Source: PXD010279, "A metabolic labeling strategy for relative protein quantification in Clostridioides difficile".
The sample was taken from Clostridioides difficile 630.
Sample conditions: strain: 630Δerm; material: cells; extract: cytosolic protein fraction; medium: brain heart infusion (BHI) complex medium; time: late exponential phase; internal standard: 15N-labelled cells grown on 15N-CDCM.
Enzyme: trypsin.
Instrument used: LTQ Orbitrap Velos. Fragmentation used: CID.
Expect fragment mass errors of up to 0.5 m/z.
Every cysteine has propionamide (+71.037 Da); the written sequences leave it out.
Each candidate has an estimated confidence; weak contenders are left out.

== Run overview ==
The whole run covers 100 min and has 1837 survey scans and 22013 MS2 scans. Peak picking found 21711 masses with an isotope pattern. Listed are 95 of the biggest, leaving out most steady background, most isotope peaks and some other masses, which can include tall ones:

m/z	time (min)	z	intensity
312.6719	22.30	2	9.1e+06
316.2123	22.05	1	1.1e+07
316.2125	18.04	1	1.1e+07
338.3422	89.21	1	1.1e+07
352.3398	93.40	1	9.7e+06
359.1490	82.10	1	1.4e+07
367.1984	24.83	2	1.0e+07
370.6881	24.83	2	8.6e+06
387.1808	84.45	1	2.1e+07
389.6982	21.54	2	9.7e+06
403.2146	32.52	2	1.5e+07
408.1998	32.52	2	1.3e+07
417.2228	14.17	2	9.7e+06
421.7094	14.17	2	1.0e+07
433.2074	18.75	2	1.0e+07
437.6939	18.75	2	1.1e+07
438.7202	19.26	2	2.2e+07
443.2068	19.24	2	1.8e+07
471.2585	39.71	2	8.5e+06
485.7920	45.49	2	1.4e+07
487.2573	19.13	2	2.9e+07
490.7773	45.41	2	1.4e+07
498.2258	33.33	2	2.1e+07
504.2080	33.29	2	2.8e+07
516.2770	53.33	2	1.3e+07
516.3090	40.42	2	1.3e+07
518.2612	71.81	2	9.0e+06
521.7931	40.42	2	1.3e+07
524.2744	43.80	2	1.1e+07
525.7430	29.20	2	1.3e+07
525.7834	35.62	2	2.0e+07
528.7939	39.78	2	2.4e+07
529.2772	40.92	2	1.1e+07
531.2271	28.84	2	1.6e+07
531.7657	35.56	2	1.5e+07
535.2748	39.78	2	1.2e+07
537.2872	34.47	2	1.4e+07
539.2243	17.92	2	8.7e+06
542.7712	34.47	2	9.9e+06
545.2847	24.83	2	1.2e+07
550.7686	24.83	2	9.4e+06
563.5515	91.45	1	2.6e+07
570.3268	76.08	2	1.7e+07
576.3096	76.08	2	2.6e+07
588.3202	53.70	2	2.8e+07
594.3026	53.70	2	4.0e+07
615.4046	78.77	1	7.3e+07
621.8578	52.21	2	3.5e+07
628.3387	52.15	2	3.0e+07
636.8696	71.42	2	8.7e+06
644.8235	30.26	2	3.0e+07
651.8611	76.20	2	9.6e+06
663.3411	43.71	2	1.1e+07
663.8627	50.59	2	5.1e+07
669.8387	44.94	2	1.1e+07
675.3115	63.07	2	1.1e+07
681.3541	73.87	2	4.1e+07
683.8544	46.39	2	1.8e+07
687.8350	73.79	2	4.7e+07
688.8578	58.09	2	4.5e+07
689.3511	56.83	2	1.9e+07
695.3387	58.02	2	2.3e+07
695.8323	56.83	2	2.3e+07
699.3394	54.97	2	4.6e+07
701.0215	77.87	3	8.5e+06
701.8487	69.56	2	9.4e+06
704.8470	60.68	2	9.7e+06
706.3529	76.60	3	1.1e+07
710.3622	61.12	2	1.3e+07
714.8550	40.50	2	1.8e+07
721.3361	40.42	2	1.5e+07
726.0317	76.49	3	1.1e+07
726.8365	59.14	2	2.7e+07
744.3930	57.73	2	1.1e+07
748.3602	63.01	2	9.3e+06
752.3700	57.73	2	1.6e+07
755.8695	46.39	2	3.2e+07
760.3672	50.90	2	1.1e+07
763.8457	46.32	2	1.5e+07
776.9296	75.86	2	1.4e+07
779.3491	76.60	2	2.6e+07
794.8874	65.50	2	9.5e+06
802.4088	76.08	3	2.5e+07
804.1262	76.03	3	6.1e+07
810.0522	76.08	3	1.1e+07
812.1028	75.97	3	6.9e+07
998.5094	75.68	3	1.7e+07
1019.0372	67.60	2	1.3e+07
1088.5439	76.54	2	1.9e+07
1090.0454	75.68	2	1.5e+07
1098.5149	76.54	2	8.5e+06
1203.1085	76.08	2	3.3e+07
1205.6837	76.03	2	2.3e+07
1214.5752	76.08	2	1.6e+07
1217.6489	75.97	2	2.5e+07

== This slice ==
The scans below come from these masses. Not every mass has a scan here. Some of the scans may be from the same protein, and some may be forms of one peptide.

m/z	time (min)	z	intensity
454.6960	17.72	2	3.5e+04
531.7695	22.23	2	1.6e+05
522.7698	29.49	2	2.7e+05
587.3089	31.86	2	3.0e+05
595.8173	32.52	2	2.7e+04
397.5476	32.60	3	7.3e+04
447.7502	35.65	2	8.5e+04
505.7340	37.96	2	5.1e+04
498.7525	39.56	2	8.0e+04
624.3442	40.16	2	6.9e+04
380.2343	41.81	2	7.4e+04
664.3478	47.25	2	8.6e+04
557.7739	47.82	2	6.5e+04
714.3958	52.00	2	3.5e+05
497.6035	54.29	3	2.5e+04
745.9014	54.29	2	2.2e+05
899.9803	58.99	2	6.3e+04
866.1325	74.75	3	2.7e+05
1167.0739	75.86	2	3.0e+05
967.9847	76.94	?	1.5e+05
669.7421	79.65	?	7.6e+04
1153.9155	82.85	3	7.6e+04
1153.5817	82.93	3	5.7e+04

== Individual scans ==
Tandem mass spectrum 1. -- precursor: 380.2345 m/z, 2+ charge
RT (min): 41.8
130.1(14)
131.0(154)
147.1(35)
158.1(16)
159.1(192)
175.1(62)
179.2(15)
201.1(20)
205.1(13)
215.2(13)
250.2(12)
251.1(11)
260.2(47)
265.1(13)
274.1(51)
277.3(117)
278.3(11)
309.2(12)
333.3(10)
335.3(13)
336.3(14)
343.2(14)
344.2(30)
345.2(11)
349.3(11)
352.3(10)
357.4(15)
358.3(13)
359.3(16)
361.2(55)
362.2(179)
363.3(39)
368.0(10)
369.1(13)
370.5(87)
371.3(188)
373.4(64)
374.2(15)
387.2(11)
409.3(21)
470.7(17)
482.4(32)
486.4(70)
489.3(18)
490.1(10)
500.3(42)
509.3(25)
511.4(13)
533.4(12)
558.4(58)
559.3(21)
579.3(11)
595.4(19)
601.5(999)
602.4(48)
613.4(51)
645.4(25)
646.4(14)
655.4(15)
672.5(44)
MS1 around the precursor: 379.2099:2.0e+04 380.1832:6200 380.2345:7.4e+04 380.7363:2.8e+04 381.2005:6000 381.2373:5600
Top hit: SADLLLK - 85% or SADIIIK - 15%
The sequence fits with Ile and with Leu.
Marked peaks, taking the likeliest candidate:
131.0,a2
147.1,y1
159.1,b2
260.2,y2
274.1,b3
371.3,parent-H2O(2+)
373.4,y3
374.2,y3 isotope
482.4,b5-H2O
486.4,y4
500.3,b5
601.5,y5
602.4,y5 isotope
613.4,b6
672.5,y6

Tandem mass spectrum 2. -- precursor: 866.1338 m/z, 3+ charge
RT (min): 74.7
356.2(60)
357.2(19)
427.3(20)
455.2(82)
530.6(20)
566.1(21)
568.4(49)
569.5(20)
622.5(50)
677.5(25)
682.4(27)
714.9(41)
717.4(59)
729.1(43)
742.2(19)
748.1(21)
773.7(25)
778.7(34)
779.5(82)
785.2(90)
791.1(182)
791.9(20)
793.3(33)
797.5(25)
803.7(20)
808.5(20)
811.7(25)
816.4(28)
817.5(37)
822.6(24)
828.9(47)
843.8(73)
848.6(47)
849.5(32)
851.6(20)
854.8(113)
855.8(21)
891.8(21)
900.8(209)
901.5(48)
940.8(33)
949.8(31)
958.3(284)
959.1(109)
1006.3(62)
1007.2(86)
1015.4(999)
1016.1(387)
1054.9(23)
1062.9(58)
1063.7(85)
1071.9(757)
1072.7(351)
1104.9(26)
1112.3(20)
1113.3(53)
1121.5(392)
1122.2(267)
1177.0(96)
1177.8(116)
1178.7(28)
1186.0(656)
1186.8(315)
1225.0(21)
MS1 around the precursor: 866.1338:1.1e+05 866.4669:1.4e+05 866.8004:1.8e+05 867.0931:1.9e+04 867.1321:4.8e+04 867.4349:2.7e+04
Top hit: LIEVLNDNTQNVLADKVVEVNEK - 99%
Marked peaks:
356.2,b3
357.2,b3 isotope
455.2,b4
568.4,b5
569.5,b5 isotope
622.5,y11(2+)
682.4,b6
717.4,y6
729.1,y13(2+)
779.5,b7-H2O
791.1,y21(3+)
797.5,b7
816.4,y7
900.8,y16(2+)
958.3,y17(2+)
1015.4,y18(2+)
1071.9,y19(2+)
1121.5,y20(2+)
1177.0,y21-H2O(2+) or y21-NH3(2+)
1186.0,y21(2+)

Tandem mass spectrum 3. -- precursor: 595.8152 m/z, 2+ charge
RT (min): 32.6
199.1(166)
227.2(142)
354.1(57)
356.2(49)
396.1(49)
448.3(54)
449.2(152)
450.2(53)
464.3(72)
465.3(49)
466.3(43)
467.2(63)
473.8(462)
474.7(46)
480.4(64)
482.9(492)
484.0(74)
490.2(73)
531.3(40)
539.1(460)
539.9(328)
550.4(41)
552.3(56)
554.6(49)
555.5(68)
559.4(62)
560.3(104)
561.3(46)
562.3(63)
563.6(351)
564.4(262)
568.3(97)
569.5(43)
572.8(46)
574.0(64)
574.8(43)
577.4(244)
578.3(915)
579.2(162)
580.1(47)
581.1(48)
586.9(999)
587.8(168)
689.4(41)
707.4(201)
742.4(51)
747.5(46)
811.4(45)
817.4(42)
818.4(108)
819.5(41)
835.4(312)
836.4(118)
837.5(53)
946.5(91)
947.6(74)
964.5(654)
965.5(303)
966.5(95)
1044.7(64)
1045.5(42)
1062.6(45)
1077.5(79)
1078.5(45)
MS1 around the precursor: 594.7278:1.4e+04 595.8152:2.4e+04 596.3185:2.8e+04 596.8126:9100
Top hit: ILEQEESSKK - 99%
Marked peaks:
199.1,a2
227.2,b2
356.2,b3
449.2,y4
450.2,y4 isotope
467.2,b4-NH3
473.8,y8-H2O(2+)
482.9,y8(2+)
539.1,y9(2+)
560.3,y5-H2O
578.3,y5
579.2,y5 isotope
586.9,parent-H2O(2+)
689.4,y6-H2O
707.4,y6
742.4,b6
811.4,b7-H2O
817.4,y7-H2O
818.4,y7-NH3
819.5,y7-NH3 isotope
835.4,y7
836.4,y7 isotope
946.5,y8-H2O
964.5,y8
965.5,y8 isotope
1044.7,b9
1045.5,b9 isotope
1077.5,y9
1078.5,y9 isotope

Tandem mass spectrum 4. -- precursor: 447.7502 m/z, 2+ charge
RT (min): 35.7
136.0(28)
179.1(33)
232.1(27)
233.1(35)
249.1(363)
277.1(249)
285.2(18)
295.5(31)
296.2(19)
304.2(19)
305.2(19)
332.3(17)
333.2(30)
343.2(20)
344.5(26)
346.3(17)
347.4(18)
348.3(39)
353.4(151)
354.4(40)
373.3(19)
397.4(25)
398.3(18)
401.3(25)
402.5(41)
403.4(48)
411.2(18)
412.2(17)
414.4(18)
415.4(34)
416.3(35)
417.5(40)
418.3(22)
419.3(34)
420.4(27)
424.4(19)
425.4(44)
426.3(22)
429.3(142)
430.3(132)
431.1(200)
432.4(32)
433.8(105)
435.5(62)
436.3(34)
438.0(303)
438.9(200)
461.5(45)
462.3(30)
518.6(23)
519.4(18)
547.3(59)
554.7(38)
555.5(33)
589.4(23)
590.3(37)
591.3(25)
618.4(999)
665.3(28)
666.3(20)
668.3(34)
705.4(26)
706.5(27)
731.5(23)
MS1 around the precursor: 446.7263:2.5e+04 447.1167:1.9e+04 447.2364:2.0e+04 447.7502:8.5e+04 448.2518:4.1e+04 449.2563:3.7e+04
Top hit: YIALEASK - 98%
Marked peaks:
249.1,a2
277.1,b2
348.3,b3
416.3,y4-H2O
547.3,y5
590.3,b5
618.4,y6
731.5,y7

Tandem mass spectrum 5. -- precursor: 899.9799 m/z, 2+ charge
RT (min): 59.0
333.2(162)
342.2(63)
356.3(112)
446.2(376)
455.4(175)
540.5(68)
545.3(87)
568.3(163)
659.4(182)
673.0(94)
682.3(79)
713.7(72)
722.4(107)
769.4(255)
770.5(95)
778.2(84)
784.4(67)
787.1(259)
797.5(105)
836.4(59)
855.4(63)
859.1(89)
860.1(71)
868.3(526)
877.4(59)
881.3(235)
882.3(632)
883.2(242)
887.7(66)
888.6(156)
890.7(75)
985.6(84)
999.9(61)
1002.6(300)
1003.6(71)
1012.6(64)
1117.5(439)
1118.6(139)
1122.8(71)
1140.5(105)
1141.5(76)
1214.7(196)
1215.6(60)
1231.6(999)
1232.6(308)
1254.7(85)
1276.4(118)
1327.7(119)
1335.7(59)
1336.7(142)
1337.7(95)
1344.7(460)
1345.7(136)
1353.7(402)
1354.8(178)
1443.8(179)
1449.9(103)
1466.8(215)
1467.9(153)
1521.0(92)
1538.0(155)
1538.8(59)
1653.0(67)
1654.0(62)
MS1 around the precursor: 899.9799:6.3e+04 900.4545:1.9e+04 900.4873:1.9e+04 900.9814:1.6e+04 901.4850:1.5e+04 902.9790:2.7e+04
Against scan 2, the neutral mass is about 797.43 Da lighter. The peaks in common include that scan's b3, b4, b5, b6 and b7. Moved by the same mass, divided by the ion's charge: that scan's y19(2+) to 673.0 (y12(2+) here), y20(2+) to 722.4 (y13(2+) here), y21(2+) to 787.1 (y14(2+) here).
Top hit: LIEVLNDNTQNVLADK - 99%
Marked peaks:
333.2,y3
356.3,b3
446.2,y4
455.4,b4
540.5,a5
545.3,y5
568.3,b5
659.4,y6
673.0,y12(2+)
682.3,b6
722.4,y13(2+)
769.4,a7 or y7-H2O
787.1,y14(2+)
797.5,b7
888.6,y8
985.6,y9-NH3
1002.6,y9
1003.6,y9 isotope
1012.6,b9
1117.5,y10
1118.6,y10 isotope
1140.5,b10
1141.5,b10 isotope
1214.7,y11-NH3
1215.6,y11-NH3 isotope
1231.6,y11
1232.6,y11 isotope
1254.7,b11
1327.7,y12-NH3
1335.7,b12-H2O
1336.7,b12-NH3
1337.7,b12-NH3 isotope
1344.7,y12
1345.7,y12 isotope
1353.7,b12
1354.8,b12 isotope
1443.8,y13
1449.9,b13-NH3
1466.8,b13
1467.9,b13 isotope
1538.0,b14
1538.8,b14 isotope
1653.0,b15
1654.0,b15 isotope

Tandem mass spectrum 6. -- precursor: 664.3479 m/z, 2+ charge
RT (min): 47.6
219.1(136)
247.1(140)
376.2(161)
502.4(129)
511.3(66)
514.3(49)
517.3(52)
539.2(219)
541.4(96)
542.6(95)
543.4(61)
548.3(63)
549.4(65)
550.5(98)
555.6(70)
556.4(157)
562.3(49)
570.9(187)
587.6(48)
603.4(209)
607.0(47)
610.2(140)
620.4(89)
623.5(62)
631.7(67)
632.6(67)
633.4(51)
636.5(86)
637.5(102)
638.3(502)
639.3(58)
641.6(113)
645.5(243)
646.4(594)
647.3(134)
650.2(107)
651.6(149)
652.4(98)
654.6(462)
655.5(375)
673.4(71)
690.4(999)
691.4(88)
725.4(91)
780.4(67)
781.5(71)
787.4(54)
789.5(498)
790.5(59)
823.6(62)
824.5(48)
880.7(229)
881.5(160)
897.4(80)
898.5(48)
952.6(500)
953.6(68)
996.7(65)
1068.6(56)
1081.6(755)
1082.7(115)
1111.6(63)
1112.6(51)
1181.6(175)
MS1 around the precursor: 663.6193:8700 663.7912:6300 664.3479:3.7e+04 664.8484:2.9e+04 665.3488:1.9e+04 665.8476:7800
Top hit: FVEYVSTNQLK - 99%
Marked peaks:
219.1,a2
247.1,b2
376.2,b3
502.4,y4
511.3,a4
539.2,b4
541.4,y9(2+)
603.4,y5
620.4,b5-H2O
638.3,b5
639.3,b5 isotope
673.4,y6-NH3
690.4,y6
691.4,y6 isotope
725.4,b6
789.5,y7
790.5,y7 isotope
952.6,y8
953.6,y8 isotope
1068.6,b9
1081.6,y9
1082.7,y9 isotope
1181.6,b10

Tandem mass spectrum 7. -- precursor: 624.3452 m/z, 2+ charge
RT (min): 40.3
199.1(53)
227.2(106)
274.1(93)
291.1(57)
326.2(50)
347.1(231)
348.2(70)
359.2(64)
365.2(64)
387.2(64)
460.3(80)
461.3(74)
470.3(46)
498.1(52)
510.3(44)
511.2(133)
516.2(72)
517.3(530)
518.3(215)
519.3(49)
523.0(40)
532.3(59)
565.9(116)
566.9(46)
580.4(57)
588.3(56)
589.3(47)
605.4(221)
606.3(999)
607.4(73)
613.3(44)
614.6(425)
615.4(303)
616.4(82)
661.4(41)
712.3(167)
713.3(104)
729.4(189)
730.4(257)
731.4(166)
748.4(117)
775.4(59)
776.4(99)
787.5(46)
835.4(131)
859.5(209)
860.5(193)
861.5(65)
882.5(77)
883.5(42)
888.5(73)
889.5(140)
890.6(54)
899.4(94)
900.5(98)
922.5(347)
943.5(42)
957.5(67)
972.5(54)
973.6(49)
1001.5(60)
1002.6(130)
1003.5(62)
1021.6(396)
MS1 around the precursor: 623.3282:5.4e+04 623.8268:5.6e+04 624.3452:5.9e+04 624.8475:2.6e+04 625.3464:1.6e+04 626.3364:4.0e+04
Top hit: LLVSSSEAGIGSK - 95%
Marked peaks:
199.1,a2
227.2,b2
274.1,y3-NH3
291.1,y3
326.2,b3
387.2,y4-NH3
461.3,y5
511.2,y11(2+)
532.3,y6
661.4,y7
730.4,y8-H2O
748.4,y8
787.5,b8
835.4,y9
922.5,y10
957.5,b10
1021.6,y11

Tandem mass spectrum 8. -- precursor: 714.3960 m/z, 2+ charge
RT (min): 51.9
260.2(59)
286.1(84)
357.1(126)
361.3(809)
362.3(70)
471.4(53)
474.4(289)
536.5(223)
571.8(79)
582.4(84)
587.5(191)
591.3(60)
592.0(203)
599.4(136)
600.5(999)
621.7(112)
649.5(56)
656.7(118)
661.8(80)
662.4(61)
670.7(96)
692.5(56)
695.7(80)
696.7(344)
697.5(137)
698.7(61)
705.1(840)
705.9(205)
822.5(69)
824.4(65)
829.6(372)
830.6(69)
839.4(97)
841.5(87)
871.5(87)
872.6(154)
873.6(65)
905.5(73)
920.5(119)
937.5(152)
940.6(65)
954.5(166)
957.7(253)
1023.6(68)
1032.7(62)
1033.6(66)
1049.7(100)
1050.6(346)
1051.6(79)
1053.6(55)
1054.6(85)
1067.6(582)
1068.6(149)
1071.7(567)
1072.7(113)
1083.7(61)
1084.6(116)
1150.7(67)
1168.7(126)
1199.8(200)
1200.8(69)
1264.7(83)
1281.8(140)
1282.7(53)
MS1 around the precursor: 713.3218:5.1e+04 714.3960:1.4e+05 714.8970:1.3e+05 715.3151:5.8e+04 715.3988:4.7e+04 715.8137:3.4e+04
Top hit: DIGANQNQLITLK - 99%
Marked peaks:
260.2,y2
286.1,b3
357.1,b4
361.3,y3
362.3,y3 isotope
471.4,b5
474.4,y4
536.5,y9(2+)
582.4,b6-NH3
587.5,y5
599.4,b6
600.5,y11(2+)
705.1,parent-H2O(2+)
824.4,b8-NH3
829.6,y7
830.6,y7 isotope
841.5,b8
937.5,b9-NH3
940.6,y8-NH3
954.5,b9
957.7,y8
1049.7,b10-H2O
1050.6,b10-NH3
1051.6,b10-NH3 isotope
1053.6,y9-H2O
1054.6,y9-NH3
1067.6,b10
1068.6,b10 isotope
1071.7,y9
1072.7,y9 isotope
1150.7,b11-H2O
1168.7,b11
1199.8,y11
1200.8,y11 isotope
1264.7,b12-NH3
1281.8,b12
1282.7,b12 isotope

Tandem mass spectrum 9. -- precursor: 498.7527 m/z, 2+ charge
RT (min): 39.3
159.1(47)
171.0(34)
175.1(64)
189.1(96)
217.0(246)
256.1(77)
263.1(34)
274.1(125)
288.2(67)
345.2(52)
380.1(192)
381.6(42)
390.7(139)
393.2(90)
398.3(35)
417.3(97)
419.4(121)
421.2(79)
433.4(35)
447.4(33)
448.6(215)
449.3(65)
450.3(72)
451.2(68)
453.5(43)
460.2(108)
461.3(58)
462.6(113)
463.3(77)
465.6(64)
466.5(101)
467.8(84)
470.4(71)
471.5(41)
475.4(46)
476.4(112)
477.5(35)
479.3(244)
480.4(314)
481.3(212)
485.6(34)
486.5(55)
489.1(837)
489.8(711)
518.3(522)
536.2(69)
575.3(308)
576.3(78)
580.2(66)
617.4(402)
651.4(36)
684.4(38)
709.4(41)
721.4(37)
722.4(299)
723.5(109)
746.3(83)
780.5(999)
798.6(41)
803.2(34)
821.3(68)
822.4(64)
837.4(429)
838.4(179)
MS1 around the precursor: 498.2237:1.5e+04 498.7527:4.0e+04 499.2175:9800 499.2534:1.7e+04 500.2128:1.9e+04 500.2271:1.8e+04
Top hit: SEYVTELR - 99%
Marked peaks:
175.1,y1
189.1,a2
217.0,b2
288.2,y2
380.1,b3
390.7,y6(2+)
417.3,y3
479.3,b4
489.8,parent-H2O(2+)
518.3,y4
580.2,b5
617.4,y5
709.4,b6
780.5,y6
822.4,b7

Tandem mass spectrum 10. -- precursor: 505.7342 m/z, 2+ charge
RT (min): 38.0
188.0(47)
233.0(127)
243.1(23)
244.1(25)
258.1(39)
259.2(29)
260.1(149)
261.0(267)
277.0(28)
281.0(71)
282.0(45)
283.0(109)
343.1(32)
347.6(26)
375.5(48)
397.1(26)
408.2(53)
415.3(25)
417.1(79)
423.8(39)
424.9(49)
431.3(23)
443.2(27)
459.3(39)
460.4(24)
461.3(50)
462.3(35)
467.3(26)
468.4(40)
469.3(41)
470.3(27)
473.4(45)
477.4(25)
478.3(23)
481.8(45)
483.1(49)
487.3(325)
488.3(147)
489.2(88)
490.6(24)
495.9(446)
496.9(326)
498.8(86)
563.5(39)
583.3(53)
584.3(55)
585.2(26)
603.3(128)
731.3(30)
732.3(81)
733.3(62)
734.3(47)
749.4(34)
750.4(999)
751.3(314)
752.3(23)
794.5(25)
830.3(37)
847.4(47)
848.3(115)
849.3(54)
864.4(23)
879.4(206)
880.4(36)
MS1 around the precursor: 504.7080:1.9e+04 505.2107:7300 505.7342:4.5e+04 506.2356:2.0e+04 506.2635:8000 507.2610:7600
Top hit: MEFNNDIK - 99%
Marked peaks:
233.0,a2
260.1,y2
261.0,b2
408.2,b3
489.2,y4
603.3,y5
732.3,y6-H2O
750.4,y6
847.4,b7-NH3
864.4,b7
879.4,y7
880.4,y7 isotope

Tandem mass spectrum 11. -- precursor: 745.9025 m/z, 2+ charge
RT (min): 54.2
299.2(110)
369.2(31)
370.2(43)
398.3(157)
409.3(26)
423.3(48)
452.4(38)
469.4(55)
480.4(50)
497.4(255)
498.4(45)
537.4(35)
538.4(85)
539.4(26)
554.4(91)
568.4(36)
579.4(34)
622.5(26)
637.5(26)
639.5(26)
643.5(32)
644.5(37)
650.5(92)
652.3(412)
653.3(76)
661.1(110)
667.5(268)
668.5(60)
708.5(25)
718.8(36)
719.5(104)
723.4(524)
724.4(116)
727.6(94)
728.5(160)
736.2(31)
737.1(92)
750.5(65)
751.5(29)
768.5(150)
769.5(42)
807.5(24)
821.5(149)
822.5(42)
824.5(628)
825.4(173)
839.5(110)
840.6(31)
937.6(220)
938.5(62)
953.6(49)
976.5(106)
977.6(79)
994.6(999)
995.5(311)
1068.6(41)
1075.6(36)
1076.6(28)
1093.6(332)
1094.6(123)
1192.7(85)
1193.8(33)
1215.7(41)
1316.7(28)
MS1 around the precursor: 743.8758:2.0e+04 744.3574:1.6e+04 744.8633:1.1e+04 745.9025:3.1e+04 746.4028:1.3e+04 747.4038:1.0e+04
Top hit: VAQVVGLTANDFTR - 99%
Marked peaks:
299.2,b3
370.2,a4
398.3,b4
423.3,y3
480.4,b5-NH3
497.4,b5
498.4,b5 isotope
537.4,b6-NH3
538.4,y4
539.4,y4 isotope
554.4,b6
639.5,a7
650.5,b7-NH3
652.3,y5
653.3,y5 isotope
661.1,y12(2+)
667.5,b7
668.5,b7 isotope
723.4,y6
724.4,y6 isotope
737.1,parent-H2O(2+)
750.5,b8-H2O
768.5,b8
769.5,b8 isotope
807.5,y7-NH3
821.5,b9-H2O
824.5,y7
825.4,y7 isotope
839.5,b9
840.6,b9 isotope
937.6,y8
938.5,y8 isotope
953.6,b10
976.5,y9-H2O
994.6,y9
995.5,y9 isotope
1068.6,b11
1075.6,y10-H2O
1093.6,y10
1094.6,y10 isotope
1192.7,y11
1193.8,y11 isotope
1215.7,b12
1316.7,b13

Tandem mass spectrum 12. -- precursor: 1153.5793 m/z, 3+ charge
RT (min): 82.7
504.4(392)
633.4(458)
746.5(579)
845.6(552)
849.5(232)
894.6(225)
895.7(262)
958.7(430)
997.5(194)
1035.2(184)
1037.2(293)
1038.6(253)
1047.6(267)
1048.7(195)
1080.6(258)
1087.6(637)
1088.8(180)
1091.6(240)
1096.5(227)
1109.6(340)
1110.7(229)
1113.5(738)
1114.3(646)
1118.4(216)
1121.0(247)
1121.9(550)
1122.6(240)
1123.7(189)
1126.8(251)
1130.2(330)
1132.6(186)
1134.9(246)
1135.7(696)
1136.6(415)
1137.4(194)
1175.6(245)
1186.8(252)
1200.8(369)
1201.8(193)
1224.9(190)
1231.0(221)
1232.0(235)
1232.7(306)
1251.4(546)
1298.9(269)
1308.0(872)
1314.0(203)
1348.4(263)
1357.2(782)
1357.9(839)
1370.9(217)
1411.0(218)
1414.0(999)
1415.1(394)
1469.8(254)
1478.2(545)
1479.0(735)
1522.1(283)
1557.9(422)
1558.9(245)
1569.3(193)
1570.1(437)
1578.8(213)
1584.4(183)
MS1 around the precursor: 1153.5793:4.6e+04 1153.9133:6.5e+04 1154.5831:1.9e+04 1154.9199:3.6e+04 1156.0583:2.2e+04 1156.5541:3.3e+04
Top hit: GSAPLEFFFLDEGFGSLDSELLEIVIESLER - 90%
Marked peaks:
504.4,y4
633.4,y5
746.5,y6
845.6,y7
849.5,b8
958.7,y8
1087.6,y9
1088.8,y9 isotope
1091.6,b10-H2O
1109.6,b10
1110.7,b10 isotope
1118.4,y20(2+)
1130.2,b21(2+)
1175.6,y21(2+)
1186.8,b22(2+)
1200.8,y10
1201.8,y10 isotope
1251.4,b23(2+)
1298.9,b24-H2O(2+)
1308.0,b24(2+)
1314.0,y11
1348.4,b25-H2O(2+)
1357.2,b25(2+)
1414.0,b26(2+)
1478.2,b27(2+)
1522.1,b28(2+)
1557.9,b14
1558.9,b14 isotope
1578.8,b29(2+)

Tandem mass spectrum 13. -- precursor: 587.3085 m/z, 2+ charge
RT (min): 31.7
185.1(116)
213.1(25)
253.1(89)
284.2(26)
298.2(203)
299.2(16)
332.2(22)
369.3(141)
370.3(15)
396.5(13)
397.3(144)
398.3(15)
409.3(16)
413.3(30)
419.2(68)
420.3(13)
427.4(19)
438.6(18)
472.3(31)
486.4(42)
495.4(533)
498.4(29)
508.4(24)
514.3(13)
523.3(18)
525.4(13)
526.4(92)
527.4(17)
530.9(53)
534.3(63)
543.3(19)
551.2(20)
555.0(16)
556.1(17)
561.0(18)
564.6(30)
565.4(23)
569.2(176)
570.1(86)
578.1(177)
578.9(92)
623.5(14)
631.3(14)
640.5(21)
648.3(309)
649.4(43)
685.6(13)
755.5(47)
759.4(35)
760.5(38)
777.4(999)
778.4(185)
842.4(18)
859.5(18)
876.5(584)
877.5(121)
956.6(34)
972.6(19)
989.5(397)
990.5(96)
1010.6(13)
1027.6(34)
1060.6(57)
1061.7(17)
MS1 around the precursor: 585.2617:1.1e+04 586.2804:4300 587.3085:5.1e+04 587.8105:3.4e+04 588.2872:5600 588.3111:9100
Top hit: IALVENDSNAK - 99%
Marked peaks:
185.1,b2
298.2,b3
332.2,y3
369.3,a4
397.3,b4
398.3,b4 isotope
419.2,y4
420.3,y4 isotope
486.4,y9-H2O(2+)
495.4,y9(2+)
498.4,a5
508.4,b5-H2O
526.4,b5
527.4,b5 isotope
530.9,y10(2+)
534.3,y5
578.1,parent-H2O(2+)
640.5,b6
648.3,y6
649.4,y6 isotope
755.5,b7
759.4,y7-H2O
760.5,y7-NH3
777.4,y7
778.4,y7 isotope
842.4,b8
876.5,y8
877.5,y8 isotope
956.6,b9
989.5,y9
990.5,y9 isotope
1027.6,b10
1060.6,y10
1061.7,y10 isotope

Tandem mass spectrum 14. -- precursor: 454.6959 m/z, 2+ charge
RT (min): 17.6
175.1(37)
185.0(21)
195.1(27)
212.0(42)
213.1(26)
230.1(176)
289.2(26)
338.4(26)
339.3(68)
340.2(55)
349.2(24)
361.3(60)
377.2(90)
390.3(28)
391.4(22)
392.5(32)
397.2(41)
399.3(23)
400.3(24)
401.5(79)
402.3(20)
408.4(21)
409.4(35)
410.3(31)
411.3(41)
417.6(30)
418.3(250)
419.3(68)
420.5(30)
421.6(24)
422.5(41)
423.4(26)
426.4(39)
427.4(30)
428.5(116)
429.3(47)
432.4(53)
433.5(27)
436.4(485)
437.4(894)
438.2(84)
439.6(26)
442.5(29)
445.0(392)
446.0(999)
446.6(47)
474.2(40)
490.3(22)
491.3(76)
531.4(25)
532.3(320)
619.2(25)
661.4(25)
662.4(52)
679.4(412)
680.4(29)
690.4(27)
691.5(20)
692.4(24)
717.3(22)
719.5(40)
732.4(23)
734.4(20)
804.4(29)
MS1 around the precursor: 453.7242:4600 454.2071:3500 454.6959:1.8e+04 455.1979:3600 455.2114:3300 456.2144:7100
Top hit: DNFNGGER - 99%
Marked peaks:
175.1,y1
212.0,b2-H2O
230.1,b2
349.2,a3
361.3,y3
377.2,b3
400.3,y4-H2O
418.3,y4
419.3,y4 isotope
446.0,parent-H2O(2+)
474.2,b4-NH3
491.3,b4
532.3,y5
661.4,y6-H2O
662.4,y6-NH3
679.4,y6
680.4,y6 isotope
717.3,b7-NH3
734.4,b7

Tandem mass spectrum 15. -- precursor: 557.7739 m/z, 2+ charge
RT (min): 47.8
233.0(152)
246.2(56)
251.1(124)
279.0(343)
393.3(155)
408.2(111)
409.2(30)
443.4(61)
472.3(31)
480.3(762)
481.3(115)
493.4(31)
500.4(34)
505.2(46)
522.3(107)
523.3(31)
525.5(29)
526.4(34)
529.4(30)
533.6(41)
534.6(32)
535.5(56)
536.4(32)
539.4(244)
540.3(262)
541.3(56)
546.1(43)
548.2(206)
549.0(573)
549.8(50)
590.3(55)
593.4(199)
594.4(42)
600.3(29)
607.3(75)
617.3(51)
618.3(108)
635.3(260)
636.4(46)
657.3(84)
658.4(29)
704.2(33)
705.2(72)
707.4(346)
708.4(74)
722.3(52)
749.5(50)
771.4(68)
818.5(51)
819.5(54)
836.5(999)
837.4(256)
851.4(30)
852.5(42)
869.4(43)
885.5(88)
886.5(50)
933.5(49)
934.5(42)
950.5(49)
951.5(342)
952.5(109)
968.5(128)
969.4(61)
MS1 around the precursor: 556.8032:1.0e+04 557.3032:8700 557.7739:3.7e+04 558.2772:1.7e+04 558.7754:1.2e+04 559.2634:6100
Top hit: YDENISFVK - 99%
Marked peaks:
246.2,y2
251.1,a2
279.0,b2
393.3,y3
408.2,b3
409.2,b3 isotope
480.3,y4
481.3,y4 isotope
505.2,b4-NH3
522.3,b4
523.3,b4 isotope
549.0,parent-H2O(2+)
593.4,y5
594.4,y5 isotope
607.3,a5
617.3,b5-H2O
618.3,b5-NH3
635.3,b5
636.4,b5 isotope
704.2,b6-H2O
705.2,b6-NH3
707.4,y6
708.4,y6 isotope
722.3,b6
818.5,y7-H2O
819.5,y7-NH3
836.5,y7
837.4,y7 isotope
851.4,b7-H2O
869.4,b7
933.5,y8-H2O
950.5,b8-H2O
951.5,y8
952.5,y8 isotope
968.5,b8
969.4,b8 isotope

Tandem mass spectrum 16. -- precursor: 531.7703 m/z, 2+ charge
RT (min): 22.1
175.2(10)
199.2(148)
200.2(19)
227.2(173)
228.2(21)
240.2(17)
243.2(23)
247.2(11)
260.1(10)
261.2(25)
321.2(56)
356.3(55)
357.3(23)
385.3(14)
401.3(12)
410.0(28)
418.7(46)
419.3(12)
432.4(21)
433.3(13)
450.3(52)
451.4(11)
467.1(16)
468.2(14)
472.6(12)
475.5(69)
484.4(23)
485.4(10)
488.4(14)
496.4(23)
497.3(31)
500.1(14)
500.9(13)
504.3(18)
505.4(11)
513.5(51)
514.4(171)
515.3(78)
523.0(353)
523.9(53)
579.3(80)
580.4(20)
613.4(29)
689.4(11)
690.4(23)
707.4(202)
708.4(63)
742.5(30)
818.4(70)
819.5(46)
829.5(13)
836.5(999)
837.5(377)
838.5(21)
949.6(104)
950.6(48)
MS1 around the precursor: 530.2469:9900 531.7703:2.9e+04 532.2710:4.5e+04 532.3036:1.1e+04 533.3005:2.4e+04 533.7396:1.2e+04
Relative to scan 3, this peptide measures about 128.09 Da lighter. Shared peaks include scan 3's b2, b3 and b6. Shifted by that mass: scan 3's y4 to 321.2 (y3 here), y5 to 450.3 (y4 here), y6 to 579.3 (y5 here), y7 to 707.4 (y6 here), y8 to 836.5 (y7 here).
Top hit: ILEQEESSK - 99%
Marked peaks:
199.2,a2
227.2,b2
321.2,y3
356.3,b3
418.7,y7(2+)
432.4,y4-H2O
450.3,y4
451.4,y4 isotope
475.5,y8(2+)
484.4,b4
523.0,parent-H2O(2+)
579.3,y5
580.4,y5 isotope
613.4,b5
690.4,y6-NH3
707.4,y6
708.4,y6 isotope
742.5,b6
818.4,y7-H2O
829.5,b7
836.5,y7
837.5,y7 isotope
949.6,y8
950.6,y8 isotope

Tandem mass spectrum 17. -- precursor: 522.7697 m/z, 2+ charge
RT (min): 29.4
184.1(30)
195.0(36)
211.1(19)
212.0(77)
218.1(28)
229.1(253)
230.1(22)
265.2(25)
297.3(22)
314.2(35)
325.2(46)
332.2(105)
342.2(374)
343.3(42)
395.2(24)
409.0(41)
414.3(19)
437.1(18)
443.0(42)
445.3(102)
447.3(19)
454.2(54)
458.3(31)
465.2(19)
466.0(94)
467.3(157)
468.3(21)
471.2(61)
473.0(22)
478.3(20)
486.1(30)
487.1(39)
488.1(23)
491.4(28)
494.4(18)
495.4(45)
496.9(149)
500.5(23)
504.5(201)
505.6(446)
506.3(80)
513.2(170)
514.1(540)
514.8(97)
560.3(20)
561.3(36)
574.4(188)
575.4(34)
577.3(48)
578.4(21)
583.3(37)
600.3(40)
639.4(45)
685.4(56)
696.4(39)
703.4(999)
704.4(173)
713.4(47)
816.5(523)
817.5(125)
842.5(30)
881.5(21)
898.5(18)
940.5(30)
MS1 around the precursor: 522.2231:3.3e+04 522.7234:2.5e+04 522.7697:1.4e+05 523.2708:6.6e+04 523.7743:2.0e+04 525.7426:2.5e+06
Top hit: NNIEELNAK - 99%
Marked peaks:
211.1,b2-H2O
212.0,b2-NH3
218.1,y2
229.1,b2
325.2,b3-NH3
332.2,y3
342.2,b3
445.3,y4
454.2,b4-NH3
466.0,y8(2+)
471.2,b4
514.1,parent-H2O(2+)
574.4,y5
575.4,y5 isotope
583.3,b5-NH3
600.3,b5
696.4,b6-NH3
703.4,y6
704.4,y6 isotope
713.4,b6
816.5,y7
817.5,y7 isotope
898.5,b8

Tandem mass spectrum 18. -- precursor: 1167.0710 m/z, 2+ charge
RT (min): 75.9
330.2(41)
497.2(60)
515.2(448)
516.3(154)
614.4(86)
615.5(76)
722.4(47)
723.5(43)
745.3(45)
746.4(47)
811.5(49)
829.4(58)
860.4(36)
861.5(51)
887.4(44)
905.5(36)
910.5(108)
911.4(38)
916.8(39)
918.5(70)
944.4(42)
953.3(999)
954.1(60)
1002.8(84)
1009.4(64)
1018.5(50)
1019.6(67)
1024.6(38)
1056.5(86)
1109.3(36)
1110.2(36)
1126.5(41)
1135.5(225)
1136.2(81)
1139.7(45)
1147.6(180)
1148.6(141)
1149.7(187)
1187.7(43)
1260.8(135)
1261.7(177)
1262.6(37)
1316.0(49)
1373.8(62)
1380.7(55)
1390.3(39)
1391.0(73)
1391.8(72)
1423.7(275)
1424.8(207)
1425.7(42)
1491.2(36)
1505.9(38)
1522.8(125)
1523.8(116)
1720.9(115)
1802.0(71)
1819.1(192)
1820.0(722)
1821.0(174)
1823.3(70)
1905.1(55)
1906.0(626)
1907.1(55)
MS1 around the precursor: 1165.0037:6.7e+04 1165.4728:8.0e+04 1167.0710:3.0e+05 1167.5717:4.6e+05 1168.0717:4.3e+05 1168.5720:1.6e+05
Top hit: SELVPGDIVYIETGDMVPADGR - 99%
Marked peaks:
497.2,y5-H2O
515.2,y5
516.3,y5 isotope
614.4,y6
745.3,y7
811.5,b8
860.4,y8
910.5,b9
911.4,b9 isotope
953.3,y18(2+)
1002.8,y19(2+)
1018.5,y10
1056.5,b10-NH3
1147.6,y11
1148.6,y11 isotope
1260.8,y12
1316.0,b12
1423.7,y13
1424.8,y13 isotope
1505.9,y14-NH3
1522.8,y14
1523.8,y14 isotope
1819.1,b17
1905.1,y18

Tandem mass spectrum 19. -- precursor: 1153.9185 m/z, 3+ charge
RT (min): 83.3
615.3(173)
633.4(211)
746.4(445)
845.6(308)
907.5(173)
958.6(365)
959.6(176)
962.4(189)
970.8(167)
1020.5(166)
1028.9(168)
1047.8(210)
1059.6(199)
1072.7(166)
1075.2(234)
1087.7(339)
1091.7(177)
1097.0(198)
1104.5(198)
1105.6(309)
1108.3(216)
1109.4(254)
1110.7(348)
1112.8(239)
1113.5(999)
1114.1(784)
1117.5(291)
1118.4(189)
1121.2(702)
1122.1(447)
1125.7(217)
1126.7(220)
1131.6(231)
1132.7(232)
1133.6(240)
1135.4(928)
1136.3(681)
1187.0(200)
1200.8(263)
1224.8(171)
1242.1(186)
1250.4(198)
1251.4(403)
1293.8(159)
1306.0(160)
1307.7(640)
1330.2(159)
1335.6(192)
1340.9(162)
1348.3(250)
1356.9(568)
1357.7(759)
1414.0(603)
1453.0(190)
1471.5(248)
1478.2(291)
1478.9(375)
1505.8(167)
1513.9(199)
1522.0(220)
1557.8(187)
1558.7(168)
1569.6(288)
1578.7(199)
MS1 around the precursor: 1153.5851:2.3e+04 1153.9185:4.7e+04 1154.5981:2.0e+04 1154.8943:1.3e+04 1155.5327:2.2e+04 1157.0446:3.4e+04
Top hit: GSAPLEFFFLDEGFGSLDSELLEIVIESLER at M+1 - 90%
Marked peaks:
633.4,y5
746.4,y6
845.6,y7
958.6,y8
959.6,y8 isotope
1087.7,y9
1091.7,b10-H2O
1121.2,b21-H2O(2+)
1200.8,y10
1224.8,b11
1242.1,b23-H2O(2+)
1251.4,b23(2+)
1306.0,y23(2+)
1307.7,b24(2+)
1348.3,b25-H2O(2+)
1414.0,b26(2+)
1453.0,y25(2+)
1522.0,b28(2+)
1557.8,b14
1558.7,b14 isotope
1569.6,b29-H2O(2+)

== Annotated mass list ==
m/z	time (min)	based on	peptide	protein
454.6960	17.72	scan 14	DNFNGGER	sbcC
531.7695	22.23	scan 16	ILEQEESSK	sbcC
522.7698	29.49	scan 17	NNIEELNAK	sbcC
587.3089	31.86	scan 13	IALVENDSNAK	sbcC
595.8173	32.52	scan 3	ILEQEESSKK	sbcC
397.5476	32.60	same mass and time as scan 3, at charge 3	ILEQEESSKK	sbcC
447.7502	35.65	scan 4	YIALEASK	sbcC
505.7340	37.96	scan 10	MEFNNDIK	P-type Ca(2+) transporter (Q186J2)
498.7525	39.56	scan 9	SEYVTELR	sbcC
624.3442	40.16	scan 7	LLVSSSEAGIGSK	sbcC
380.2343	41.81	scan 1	SADLLLK	sbcC
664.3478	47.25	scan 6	FVEYVSTNQLK	sbcC
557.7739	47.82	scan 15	YDENISFVK	sbcC
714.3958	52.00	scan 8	DIGANQNQLITLK	sbcC
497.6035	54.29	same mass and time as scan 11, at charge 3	VAQVVGLTANDFTR	sbcC
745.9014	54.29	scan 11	VAQVVGLTANDFTR	sbcC
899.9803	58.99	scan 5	LIEVLNDNTQNVLADK	sbcC
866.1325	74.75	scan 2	LIEVLNDNTQNVLADKVVEVNEK	sbcC
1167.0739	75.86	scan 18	SELVPGDIVYIETGDMVPADGR	P-type Ca(2+) transporter (Q186J2)
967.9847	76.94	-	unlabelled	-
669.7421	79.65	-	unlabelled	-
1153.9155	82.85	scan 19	GSAPLEFFFLDEGFGSLDSELLEIVIESLER at M+1	sbcC
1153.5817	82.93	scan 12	GSAPLEFFFLDEGFGSLDSELLEIVIESLER	sbcC

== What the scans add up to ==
- Scans 1, 2, 3, 4, 5, 6, 7, 8, 9, 11, 12, 13, 14, 15, 16, 17 and 19: 16 peptides of Nuclease SbcCD subunit C (sbcC, Q18AP3). These scans cover residues 108-144, 276-286, 493-507, 600-608, 623-631, 847-856, 976-988, 1023-1041, 1065-1072, 1102-1132 and 1157-1169 of its 1175 residues.
- Scans 10 and 18: 2 peptides of P-type Ca(2+) transporter (CD630_16370, Q186J2). These scans cover residues 1-8 and 137-158 of its 919 residues.